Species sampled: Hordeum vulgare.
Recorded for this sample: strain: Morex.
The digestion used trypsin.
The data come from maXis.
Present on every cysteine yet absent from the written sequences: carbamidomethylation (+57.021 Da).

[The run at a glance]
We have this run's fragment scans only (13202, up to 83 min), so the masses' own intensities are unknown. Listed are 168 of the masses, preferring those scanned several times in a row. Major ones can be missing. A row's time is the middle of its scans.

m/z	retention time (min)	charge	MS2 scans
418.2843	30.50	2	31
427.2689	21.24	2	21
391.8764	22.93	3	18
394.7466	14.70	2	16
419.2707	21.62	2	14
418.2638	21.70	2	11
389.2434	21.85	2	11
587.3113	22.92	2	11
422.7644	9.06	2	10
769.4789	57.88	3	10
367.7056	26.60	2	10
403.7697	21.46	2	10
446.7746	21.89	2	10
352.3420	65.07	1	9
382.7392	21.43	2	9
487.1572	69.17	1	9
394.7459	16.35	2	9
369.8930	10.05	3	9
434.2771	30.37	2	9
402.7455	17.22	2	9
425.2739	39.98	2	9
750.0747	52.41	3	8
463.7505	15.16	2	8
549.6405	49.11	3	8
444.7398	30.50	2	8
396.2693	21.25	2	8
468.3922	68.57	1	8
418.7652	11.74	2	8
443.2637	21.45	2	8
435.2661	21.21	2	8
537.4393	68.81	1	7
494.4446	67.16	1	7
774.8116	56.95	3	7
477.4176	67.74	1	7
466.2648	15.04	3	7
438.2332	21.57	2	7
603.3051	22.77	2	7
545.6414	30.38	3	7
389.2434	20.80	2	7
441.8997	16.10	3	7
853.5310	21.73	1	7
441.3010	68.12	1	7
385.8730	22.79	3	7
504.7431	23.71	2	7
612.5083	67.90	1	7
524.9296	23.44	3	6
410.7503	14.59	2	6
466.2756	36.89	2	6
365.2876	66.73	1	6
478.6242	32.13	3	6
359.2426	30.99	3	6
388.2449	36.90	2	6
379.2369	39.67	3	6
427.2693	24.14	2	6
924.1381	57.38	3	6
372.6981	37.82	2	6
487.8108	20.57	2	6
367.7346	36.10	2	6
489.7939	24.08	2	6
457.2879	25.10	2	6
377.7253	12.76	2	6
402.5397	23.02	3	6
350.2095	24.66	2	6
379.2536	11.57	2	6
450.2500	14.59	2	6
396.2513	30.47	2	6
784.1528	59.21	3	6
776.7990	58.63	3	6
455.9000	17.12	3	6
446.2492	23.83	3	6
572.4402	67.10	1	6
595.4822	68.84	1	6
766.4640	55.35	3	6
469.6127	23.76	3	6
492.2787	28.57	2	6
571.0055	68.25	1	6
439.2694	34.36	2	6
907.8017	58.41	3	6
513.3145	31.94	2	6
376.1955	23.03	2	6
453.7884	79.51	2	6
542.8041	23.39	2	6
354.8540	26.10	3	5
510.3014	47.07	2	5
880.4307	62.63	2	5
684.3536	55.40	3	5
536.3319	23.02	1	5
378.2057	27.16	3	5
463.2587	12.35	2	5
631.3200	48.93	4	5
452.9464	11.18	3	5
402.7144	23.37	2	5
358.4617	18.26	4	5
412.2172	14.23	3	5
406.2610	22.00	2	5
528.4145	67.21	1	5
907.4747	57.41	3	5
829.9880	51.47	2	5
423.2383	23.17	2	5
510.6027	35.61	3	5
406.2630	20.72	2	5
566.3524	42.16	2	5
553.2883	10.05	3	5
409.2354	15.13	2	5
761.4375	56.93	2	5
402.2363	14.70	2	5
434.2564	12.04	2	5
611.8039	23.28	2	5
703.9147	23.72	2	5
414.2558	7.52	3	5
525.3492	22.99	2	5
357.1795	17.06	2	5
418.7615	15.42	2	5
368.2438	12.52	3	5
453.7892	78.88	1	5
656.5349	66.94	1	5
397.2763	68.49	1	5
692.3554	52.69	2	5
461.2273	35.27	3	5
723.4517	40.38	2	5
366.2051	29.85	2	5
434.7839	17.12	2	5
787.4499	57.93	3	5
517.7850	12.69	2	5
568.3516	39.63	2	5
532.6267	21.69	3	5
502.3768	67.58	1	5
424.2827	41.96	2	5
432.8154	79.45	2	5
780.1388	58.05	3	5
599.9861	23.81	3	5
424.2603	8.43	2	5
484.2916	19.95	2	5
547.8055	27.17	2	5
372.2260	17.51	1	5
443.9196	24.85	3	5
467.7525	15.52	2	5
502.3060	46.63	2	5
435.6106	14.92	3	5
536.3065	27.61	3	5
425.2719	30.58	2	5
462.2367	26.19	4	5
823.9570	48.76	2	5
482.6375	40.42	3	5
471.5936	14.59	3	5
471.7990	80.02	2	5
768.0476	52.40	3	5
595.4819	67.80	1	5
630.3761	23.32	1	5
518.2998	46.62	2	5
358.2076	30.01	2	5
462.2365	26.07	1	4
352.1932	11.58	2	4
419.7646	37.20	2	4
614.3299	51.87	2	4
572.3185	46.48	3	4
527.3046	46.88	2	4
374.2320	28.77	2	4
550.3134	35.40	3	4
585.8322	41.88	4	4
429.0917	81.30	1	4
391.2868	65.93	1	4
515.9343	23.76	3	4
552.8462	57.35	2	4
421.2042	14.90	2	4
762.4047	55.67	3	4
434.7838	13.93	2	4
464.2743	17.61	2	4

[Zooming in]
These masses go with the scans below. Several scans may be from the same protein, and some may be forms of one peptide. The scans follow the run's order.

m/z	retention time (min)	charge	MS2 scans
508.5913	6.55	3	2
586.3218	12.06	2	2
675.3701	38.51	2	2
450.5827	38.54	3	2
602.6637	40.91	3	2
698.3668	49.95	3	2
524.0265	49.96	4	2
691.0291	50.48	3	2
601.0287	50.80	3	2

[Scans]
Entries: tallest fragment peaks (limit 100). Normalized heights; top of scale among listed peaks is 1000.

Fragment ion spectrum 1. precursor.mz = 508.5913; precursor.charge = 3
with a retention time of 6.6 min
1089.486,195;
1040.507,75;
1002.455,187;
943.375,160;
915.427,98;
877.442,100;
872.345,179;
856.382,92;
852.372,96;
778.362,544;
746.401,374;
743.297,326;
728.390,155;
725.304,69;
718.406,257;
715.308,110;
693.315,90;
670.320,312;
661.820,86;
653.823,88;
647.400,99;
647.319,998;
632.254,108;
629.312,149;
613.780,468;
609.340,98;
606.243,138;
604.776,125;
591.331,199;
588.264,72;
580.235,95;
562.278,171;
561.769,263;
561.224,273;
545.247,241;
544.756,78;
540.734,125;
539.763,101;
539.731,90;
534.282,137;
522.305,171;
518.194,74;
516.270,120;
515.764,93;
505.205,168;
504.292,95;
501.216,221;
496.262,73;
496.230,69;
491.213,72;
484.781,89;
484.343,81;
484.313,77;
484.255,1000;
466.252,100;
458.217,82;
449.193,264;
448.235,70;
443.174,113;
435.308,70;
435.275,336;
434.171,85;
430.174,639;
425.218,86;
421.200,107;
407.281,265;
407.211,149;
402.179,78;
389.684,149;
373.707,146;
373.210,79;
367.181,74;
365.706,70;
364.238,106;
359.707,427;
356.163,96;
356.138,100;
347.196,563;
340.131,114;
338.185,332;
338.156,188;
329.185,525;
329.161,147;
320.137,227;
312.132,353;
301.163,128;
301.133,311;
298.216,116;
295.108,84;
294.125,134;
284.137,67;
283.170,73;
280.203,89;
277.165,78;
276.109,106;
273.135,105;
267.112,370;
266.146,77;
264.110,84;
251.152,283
Peptide: ALLHSSHMYHEAK - 0.99
Source protein: Dihydrolipoyl dehydrogenase (F2E2T3)
Annotation:
251.152  int. LH
267.112  int. HE
273.135  int. YH-CO
280.203  b3-H2O
294.125  int. HSS-H2O
298.216  b3
301.133  int. YH
312.132  int. HSS
329.185  y3-H2O
338.185  int. LHS
347.196  y3
364.238  int. LLH
373.707  b7++
389.684  y6++
407.281  a4
425.218  int. LHSS
430.174  int. YHE
435.275  b4
443.174  int. SSHM
449.193  int. HSSH
458.217  y7++
484.255  y4
501.216  int. YHEA
504.292  b5-H2O
522.305  b5
545.247  y9++
591.331  b6-H2O
604.776  y10-H2O++
609.340  b6
613.780  y10++
629.312  y5-H2O
647.319  y5
670.320  y11++
718.406  a7
728.390  b7-H2O
746.401  b7
778.362  y6
877.442  b8
915.427  y7
1002.455  y8
1040.507  b9
1089.486  y9

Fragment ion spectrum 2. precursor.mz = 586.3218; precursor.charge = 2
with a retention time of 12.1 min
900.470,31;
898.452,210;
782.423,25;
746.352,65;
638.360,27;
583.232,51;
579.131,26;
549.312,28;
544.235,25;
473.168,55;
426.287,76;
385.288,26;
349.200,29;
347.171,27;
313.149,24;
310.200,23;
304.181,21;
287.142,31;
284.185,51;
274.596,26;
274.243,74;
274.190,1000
Peptide: VLGRPMEDVR - 0.60; other - 0.40
Source protein: non-specific serine/threonine protein kinase (LOC123443913, A0A8I6X6F8), if the peptide is right
Annotation:
274.190  y2
426.287  b4
473.168  int. PMED
746.352  y6
898.452  b8

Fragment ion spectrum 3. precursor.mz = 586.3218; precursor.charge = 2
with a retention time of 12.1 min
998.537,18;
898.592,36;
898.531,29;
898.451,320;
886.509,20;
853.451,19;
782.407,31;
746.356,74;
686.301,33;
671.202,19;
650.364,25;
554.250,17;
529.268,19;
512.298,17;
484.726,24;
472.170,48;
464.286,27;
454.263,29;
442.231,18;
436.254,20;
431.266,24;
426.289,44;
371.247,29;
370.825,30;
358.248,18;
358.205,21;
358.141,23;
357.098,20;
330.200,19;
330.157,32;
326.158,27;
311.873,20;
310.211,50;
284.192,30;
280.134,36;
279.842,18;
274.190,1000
Peptide: VLGRPMEDVR - 0.60; other - 0.40
Source protein: non-specific serine/threonine protein kinase (LOC123443913, A0A8I6X6F8), if the peptide is right
Annotation:
274.190  y2
358.141  int. PME
426.289  b4
746.356  y6
898.451  b8

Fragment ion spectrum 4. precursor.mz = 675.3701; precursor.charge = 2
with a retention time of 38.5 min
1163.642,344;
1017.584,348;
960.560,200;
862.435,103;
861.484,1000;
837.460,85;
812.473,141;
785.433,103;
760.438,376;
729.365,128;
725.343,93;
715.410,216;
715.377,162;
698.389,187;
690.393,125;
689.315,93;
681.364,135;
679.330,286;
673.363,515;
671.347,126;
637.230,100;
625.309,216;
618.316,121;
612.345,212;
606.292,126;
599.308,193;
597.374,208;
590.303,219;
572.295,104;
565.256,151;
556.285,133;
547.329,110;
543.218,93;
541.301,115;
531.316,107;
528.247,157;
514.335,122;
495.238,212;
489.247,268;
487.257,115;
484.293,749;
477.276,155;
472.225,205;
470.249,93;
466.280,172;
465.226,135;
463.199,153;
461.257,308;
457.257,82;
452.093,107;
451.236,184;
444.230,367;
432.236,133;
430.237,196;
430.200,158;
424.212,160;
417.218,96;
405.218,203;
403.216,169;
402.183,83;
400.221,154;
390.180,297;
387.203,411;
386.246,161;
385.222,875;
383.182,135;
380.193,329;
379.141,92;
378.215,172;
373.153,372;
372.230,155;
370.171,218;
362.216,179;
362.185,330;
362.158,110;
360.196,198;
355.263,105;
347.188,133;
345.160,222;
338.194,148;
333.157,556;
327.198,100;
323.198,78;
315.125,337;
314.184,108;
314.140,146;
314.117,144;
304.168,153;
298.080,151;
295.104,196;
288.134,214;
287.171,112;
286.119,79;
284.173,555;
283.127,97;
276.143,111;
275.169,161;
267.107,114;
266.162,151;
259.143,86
Peptide: GQFGVTYLVTHK - 0.99
Source protein: non-specific serine/threonine protein kinase (LOC123443913, A0A8I6X6F8)
Annotation:
266.162  y2-H2O
284.173  y2
304.168  int. FGV
333.157  b3
362.185  a4
373.153  b4-NH3
385.222  y3
390.180  b4
405.218  int. FGVT
461.257  a5
466.280  y4-H2O
472.225  b5-NH3
477.276  int. VTYL
484.293  y4
489.247  b5
572.295  b6-H2O
590.303  b6
597.374  y5
760.438  y6
861.484  y7
960.560  y8
1017.584  y9

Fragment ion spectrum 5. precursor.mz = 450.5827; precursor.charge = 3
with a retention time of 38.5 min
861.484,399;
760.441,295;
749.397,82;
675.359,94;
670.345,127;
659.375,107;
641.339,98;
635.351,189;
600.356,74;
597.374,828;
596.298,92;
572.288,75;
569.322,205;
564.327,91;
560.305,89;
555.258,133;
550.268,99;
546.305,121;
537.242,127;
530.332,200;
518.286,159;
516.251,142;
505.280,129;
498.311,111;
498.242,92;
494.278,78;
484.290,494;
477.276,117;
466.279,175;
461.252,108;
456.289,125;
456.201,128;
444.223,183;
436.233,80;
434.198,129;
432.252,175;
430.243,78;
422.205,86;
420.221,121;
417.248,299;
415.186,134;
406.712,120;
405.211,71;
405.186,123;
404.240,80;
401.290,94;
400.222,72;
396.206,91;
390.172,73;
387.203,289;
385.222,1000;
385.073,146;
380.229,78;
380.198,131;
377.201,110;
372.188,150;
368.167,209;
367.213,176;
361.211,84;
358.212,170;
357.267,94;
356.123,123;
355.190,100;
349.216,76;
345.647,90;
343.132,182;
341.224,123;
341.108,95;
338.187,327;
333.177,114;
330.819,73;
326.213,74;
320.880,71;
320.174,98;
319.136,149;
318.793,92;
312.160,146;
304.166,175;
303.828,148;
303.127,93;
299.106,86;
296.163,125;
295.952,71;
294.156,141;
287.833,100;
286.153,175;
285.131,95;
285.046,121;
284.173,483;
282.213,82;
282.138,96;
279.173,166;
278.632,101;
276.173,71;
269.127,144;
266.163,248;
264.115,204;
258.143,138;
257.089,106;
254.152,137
The same neutral mass as scan 4, in a different charge state and at about the same time. The peaks in common include that scan's b4, y2, y3, y4, y5, y6 and y7.
Peptide: GQFGVTYLVTHK - 0.99
Source protein: non-specific serine/threonine protein kinase (LOC123443913, A0A8I6X6F8)
Annotation:
266.163  y2-H2O
284.173  y2
304.166  int. FGV
320.174  int. VTH-H2O
338.187  int. VTH
367.213  y3-H2O
385.222  y3
390.172  b4
466.279  y4-H2O
477.276  int. VTYL
484.290  y4
572.288  b6-H2O
597.374  y5
760.441  y6
861.484  y7

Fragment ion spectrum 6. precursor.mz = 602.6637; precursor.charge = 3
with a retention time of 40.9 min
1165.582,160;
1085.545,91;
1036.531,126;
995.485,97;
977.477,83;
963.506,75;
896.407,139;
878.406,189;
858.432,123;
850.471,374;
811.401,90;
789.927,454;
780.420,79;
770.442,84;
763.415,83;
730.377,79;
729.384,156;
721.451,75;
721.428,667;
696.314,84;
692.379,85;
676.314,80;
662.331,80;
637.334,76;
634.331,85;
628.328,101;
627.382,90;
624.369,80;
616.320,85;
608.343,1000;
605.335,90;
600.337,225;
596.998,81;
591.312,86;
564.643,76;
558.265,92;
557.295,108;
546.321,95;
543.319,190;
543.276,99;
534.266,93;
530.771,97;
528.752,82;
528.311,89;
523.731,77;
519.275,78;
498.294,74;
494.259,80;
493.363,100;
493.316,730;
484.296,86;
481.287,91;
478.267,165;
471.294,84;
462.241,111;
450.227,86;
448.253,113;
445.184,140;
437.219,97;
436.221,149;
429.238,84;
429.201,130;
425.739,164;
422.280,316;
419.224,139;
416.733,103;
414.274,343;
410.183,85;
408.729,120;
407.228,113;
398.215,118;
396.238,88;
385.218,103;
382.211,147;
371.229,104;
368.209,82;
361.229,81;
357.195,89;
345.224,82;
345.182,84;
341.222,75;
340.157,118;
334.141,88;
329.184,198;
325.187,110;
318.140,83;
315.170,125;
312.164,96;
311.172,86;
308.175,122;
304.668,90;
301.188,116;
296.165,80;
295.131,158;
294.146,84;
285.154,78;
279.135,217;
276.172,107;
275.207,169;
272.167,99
Peptide: NLTAKLEGEELDAFKK - 0.99
Source protein: Translationally-controlled tumor protein homolog (TCTP, Q9M5G3)
Annotation:
275.207  y2
276.172  int. FK
296.165  y5-NH3++
301.188  a3
311.172  b3-H2O
329.184  b3
334.141  int. DAF
371.229  int. KLE
382.211  b4-H2O
414.274  int. LTAK
416.733  y7-H2O++
422.280  y3
425.739  y7++
429.201  int. LEGE
493.316  y4
528.311  b5
534.266  b10-H2O++
543.276  b10++
564.643  y15+++
591.312  y5-NH3
608.343  y5
624.369  b6-NH3
721.428  y6
770.442  b7
789.927  y14++
850.471  y7
1036.531  y9
1085.545  b10
1165.582  y10

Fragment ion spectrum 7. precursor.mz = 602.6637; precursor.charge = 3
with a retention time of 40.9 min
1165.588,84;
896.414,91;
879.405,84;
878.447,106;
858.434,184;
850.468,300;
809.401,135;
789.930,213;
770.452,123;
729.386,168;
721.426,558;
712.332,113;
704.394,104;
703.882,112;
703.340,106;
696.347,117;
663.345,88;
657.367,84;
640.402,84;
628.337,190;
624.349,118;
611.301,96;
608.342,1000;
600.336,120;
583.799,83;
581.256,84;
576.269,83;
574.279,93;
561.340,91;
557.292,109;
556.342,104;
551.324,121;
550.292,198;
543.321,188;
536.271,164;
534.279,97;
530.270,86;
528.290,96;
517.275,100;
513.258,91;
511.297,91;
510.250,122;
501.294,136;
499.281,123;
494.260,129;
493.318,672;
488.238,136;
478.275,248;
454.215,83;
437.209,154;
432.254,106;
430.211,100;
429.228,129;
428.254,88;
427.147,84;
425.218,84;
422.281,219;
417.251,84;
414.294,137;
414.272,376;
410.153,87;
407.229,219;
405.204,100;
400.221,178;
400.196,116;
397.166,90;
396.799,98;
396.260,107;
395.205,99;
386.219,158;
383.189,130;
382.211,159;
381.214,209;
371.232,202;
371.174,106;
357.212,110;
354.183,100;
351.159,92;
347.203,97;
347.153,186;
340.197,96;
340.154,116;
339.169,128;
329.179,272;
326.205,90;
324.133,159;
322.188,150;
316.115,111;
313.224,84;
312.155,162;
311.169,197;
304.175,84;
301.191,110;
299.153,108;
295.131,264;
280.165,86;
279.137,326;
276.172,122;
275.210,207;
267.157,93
The same precursor as scan 6 and at about the same time. Recurring here: that scan's y2, y3, y4, y5, y6, y7, y10 and y14++.
Peptide: NLTAKLEGEELDAFKK - 0.99
Source protein: Translationally-controlled tumor protein homolog (TCTP, Q9M5G3)
Annotation:
275.210  y2
301.191  a3
311.169  b3-H2O
312.155  b3-NH3
313.224  int. AKL
316.115  int. EGE
329.179  b3
371.232  int. KLE
382.211  b4-H2O
383.189  b4-NH3
400.221  b4
414.272  int. LTAK
422.281  y3
428.254  int. KLEG
493.318  y4
510.250  y9-NH3++
511.297  b5-NH3
534.279  b10-H2O++
574.279  y10-H2O++
608.342  y5
703.882  y12++
704.394  y6-NH3
721.426  y6
770.452  b7
789.930  y14++
850.468  y7
1165.588  y10

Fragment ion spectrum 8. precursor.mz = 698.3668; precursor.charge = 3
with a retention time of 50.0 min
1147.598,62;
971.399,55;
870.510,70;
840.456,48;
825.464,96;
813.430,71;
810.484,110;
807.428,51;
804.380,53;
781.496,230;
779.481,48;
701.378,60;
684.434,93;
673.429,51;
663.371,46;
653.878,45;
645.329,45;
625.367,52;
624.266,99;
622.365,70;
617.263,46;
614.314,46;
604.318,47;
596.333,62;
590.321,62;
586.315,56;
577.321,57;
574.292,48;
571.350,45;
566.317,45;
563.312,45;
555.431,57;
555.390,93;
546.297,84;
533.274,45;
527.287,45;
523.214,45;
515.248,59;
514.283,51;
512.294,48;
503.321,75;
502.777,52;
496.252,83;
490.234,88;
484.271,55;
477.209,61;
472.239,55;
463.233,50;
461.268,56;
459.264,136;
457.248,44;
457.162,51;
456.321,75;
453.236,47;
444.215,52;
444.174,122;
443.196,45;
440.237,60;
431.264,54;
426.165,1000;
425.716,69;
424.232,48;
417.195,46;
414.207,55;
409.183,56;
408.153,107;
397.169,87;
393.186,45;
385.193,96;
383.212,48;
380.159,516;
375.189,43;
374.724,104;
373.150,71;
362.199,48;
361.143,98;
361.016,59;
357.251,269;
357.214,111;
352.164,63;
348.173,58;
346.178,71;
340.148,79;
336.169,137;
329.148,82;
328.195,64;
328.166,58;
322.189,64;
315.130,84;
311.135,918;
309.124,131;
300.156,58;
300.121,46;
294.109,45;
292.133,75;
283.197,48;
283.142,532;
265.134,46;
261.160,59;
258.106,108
Peptide: EGAADPTFLYFAHGLKEVK - 0.90
Source protein: Translationally-controlled tumor protein homolog (TCTP, Q9M5G3)
Annotation:
258.106  b3
311.135  b4-H2O
315.130  int. GAAD
328.166  int. PTF-H2O
329.148  b4
346.178  int. PTF
357.214  y3-H2O
426.165  b5-H2O
444.174  b5
459.264  int. PTFL
503.321  y4
523.214  b6-H2O
596.333  y10++
624.266  b7-H2O
673.429  y6
810.484  y7
825.464  y14++

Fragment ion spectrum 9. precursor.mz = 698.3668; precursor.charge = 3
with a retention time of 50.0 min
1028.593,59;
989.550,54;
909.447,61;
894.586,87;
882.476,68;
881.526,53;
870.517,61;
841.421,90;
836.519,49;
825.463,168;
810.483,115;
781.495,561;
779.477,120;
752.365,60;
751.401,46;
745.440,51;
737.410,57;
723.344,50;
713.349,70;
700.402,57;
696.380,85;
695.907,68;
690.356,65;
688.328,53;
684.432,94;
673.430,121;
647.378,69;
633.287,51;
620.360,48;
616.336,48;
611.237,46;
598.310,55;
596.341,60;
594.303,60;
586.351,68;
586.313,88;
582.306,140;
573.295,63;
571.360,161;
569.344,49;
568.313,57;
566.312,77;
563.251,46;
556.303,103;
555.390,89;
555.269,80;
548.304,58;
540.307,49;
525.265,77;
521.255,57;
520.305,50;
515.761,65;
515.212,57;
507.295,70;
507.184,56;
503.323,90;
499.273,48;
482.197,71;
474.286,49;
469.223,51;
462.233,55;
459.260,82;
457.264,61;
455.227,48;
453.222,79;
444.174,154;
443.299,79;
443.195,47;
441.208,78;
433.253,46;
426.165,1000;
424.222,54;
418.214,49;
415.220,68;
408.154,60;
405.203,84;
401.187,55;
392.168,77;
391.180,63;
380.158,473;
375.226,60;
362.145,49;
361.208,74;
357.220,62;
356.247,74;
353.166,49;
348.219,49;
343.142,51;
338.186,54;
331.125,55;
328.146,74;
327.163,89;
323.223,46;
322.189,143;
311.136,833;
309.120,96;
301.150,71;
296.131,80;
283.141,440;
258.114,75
Same precursor as scan 8 and at about the same time. The peaks in common include that scan's b3, b5, y4, y6, y7, y10++ and y14++.
Peptide: EGAADPTFLYFAHGLKEVK - 0.90
Source protein: Translationally-controlled tumor protein homolog (TCTP, Q9M5G3)
Annotation:
258.114  b3
311.136  b4-H2O
357.220  y3-H2O
375.226  y3
426.165  b5-H2O
444.174  b5
459.260  int. PTFL
503.323  y4
596.341  y10++
673.430  y6
810.483  y7
825.463  y14++
881.526  y8
1028.593  y9

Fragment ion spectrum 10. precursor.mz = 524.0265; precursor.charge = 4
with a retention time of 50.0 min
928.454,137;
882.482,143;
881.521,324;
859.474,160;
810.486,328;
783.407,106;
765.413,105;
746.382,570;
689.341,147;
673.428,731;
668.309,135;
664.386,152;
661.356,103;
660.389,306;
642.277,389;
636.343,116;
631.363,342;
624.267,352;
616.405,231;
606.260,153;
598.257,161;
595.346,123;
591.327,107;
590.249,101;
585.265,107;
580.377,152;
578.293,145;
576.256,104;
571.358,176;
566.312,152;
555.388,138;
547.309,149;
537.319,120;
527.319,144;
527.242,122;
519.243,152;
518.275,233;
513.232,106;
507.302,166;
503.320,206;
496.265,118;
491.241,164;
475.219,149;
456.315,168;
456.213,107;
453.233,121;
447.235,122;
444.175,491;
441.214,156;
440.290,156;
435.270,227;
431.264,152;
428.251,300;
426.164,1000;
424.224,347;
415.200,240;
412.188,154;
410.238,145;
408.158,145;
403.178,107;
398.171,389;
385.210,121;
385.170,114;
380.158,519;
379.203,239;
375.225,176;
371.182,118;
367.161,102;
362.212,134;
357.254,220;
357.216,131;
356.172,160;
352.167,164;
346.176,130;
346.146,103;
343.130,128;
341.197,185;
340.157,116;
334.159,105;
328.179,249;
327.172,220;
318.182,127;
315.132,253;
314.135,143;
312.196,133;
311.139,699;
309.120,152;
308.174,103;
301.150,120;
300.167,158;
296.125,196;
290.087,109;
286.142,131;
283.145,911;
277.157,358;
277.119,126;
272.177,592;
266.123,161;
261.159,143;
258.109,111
Same neutral mass as scan 8, at another charge and at about the same time. The peaks in common include scan 8's b3, b5, y4, y6 and y7.
Peptide: EGAADPTFLYFAHGLKEVK - 0.99
Source protein: Translationally-controlled tumor protein homolog (TCTP, Q9M5G3)
Annotation:
258.109  b3
296.125  int. DPT-H2O
308.174  int. HGL
311.139  b4-H2O
314.135  int. DPT
315.132  int. GAAD
346.176  int. PTF
356.172  int. FAH
357.216  y3-H2O
375.225  y3
424.224  int. FLY
426.164  b5-H2O
428.251  int. GLKE
444.175  b5
503.320  y4
616.405  y5
624.267  b7-H2O
636.343  y17+++
642.277  b7
673.428  y6
810.486  y7
881.521  y8

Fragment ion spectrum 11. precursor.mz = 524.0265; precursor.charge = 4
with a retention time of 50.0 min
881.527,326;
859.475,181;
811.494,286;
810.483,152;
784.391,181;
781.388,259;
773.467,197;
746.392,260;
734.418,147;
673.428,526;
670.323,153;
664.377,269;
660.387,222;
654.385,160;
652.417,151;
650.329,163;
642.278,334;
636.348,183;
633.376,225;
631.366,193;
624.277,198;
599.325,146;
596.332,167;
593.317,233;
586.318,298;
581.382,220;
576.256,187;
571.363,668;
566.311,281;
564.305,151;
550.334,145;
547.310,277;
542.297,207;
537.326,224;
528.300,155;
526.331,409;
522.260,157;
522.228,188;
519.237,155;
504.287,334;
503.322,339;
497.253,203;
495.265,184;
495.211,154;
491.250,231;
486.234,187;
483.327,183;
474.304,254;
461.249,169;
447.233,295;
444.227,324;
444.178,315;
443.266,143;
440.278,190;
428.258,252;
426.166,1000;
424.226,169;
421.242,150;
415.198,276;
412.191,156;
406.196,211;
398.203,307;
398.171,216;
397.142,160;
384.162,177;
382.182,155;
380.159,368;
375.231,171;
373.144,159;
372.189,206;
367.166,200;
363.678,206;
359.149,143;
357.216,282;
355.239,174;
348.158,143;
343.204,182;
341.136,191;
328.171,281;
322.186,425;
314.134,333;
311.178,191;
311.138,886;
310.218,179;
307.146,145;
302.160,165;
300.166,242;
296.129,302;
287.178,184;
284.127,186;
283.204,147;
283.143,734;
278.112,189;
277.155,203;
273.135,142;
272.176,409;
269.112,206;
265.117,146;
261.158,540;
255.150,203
The same precursor as scan 10 and at about the same time. Shared peaks include that scan's b5, b7, y3, y4, y6, y7, y8 and y17+++.
Peptide: EGAADPTFLYFAHGLKEVK - 0.99
Source protein: Translationally-controlled tumor protein homolog (TCTP, Q9M5G3)
Annotation:
311.138  b4-H2O
357.216  y3-H2O
375.231  y3
426.166  b5-H2O
444.178  b5
503.322  y4
596.332  y10++
624.277  b7-H2O
636.348  y17+++
642.278  b7
673.428  y6
810.483  y7
881.527  y8

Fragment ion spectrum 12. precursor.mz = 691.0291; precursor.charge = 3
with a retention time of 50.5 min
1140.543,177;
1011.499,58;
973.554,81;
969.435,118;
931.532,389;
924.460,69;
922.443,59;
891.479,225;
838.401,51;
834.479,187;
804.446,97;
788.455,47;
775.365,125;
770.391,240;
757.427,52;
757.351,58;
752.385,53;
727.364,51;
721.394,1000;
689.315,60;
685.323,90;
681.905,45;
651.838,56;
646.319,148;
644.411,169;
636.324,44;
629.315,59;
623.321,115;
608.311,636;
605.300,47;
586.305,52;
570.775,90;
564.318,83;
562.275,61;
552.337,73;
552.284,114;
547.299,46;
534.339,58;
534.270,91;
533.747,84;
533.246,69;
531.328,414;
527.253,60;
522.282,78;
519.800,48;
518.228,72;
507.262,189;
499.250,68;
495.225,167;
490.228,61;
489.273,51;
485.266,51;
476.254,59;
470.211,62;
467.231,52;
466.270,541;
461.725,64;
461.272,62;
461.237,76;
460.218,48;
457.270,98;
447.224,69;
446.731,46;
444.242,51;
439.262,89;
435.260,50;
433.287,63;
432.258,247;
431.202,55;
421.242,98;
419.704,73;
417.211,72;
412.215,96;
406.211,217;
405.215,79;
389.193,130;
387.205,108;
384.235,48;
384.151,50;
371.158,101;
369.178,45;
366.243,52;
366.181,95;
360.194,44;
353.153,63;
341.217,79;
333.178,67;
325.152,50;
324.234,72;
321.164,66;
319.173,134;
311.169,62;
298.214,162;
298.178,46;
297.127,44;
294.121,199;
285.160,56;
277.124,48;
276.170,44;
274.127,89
Peptide: FAFEKFPGSEPILTTQMK - 0.99
Source protein: Carbamoyl phosphate synthase arginine-specific large chain, chloroplastic (LOC123443736, A0A8I6XMW4)
Annotation:
276.170  int. KF
366.181  b3
371.158  int. PGSE
387.205  int. FEK-H2O
405.215  int. FEK
406.211  y3
466.270  y8++
467.231  a4
476.254  int. AFEK
495.225  b4
507.262  y4
522.282  y9-NH3++
552.284  int. FEKF
570.775  b10++
608.311  y5
623.321  b5
721.394  y6
752.385  b6-H2O
770.391  b6
834.479  y7
924.460  b8
931.532  y8
1011.499  b9
1140.543  b10

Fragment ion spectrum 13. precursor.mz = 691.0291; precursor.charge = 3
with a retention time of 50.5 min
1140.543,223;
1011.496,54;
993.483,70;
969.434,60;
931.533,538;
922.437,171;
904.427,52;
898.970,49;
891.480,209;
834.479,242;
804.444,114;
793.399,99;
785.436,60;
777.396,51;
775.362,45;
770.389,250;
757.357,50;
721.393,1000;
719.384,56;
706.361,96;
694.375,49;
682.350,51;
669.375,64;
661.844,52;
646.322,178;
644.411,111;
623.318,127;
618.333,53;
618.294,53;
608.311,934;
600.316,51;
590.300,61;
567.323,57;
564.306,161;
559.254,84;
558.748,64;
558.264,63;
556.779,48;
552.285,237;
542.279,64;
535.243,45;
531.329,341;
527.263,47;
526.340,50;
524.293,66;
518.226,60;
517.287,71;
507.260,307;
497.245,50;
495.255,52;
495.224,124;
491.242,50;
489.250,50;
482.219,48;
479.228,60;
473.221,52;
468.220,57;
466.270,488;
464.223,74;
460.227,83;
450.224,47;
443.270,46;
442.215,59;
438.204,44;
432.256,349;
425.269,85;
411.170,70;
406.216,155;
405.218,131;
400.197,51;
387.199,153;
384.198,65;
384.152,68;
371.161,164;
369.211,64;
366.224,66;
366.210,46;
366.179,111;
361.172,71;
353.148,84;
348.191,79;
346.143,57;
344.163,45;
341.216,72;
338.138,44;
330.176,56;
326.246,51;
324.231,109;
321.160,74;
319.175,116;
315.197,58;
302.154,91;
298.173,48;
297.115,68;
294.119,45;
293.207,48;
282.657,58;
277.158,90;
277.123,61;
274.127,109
Same precursor as scan 12 and at about the same time. The peaks in common include scan 12's b10, y3, y4, y5, y6, y7, y8 and y8++.
Peptide: FAFEKFPGSEPILTTQMK - 0.99
Source protein: Carbamoyl phosphate synthase arginine-specific large chain, chloroplastic (LOC123443736, A0A8I6XMW4)
Annotation:
324.231  int. PIL
366.179  b3
406.216  y3
466.270  y8++
489.250  y4-H2O
495.224  b4
497.245  b9-H2O++
507.260  y4
552.285  int. FEKF
590.300  y5-H2O
608.311  y5
623.318  b5
721.393  y6
770.389  b6
834.479  y7
931.533  y8
993.483  b9-H2O
1011.496  b9
1140.543  b10

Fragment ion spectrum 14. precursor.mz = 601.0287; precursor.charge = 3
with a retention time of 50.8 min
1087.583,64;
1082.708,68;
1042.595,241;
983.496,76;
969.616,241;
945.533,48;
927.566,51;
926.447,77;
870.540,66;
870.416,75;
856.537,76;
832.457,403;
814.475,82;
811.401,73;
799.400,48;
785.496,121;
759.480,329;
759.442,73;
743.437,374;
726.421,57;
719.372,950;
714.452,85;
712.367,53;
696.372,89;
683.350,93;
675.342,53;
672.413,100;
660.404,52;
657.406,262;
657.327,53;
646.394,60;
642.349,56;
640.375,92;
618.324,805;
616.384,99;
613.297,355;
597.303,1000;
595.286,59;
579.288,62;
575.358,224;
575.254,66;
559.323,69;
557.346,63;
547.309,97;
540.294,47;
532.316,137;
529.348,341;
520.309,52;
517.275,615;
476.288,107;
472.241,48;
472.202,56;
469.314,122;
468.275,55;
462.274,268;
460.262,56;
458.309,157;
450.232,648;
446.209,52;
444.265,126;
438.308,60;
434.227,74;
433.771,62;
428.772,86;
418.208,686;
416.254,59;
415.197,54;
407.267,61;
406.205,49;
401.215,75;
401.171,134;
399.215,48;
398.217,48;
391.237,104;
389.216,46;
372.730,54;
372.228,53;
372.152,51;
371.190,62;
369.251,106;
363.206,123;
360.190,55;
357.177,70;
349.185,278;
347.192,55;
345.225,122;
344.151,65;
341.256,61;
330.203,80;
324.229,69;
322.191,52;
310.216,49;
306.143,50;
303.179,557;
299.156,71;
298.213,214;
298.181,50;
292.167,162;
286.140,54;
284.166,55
Peptide: LALAYKVPIITTVDGAR - 0.99
Source protein: Carbamoyl phosphate synthase arginine-specific large chain, chloroplastic (LOC123443736, A0A8I6XMW4)
Annotation:
292.167  int. YK
298.213  b3
303.179  y3
310.216  int. VPI
322.191  b6-NH3++
324.229  int. PII
341.256  a4
360.190  y7++
363.206  int. AYK
369.251  b4
391.237  int. YKV
418.208  y4
428.772  b8++
438.308  int. KVPI
462.274  int. AYKV
476.288  int. LAYK
517.275  y5
532.316  b5
618.324  y6
660.404  b6
719.372  y7
743.437  y14-H2O++
759.480  b7
832.457  y8
856.537  b8
945.533  y9
969.616  b9
1042.595  y10
1082.708  b10

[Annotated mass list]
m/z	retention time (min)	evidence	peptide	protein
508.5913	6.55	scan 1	ALLHSSHMYHEAK	Dihydrolipoyl dehydrogenase (F2E2T3)
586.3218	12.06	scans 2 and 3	VLGRPMEDVR (uncertain)	non-specific serine/threonine protein kinase (A0A8I6X6F8), if the peptide is right
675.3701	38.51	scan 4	GQFGVTYLVTHK	non-specific serine/threonine protein kinase (A0A8I6X6F8)
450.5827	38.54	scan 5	GQFGVTYLVTHK	non-specific serine/threonine protein kinase (A0A8I6X6F8)
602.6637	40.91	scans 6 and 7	NLTAKLEGEELDAFKK	TCTP
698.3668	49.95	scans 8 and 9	EGAADPTFLYFAHGLKEVK	TCTP
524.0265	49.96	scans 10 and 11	EGAADPTFLYFAHGLKEVK	TCTP
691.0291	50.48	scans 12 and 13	FAFEKFPGSEPILTTQMK	Carbamoyl phosphate synthase arginine-specific large chain, chloroplastic (A0A8I6XMW4)
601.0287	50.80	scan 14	LALAYKVPIITTVDGAR	Carbamoyl phosphate synthase arginine-specific large chain, chloroplastic (A0A8I6XMW4)

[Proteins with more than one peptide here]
- Scans 6, 7, 8, 9, 10 and 11: 2 peptides of Translationally-controlled tumor protein homolog (TCTP, Q9M5G3). These scans cover residues 97-112 and 149-167 of its 168 residues.
- Scans 12, 13 and 14: 2 peptides of Carbamoyl phosphate synthase arginine-specific large chain, chloroplastic (LOC123443736, A0A8I6XMW4). These scans cover residues 432-449 and 1117-1133 of its 1172 residues.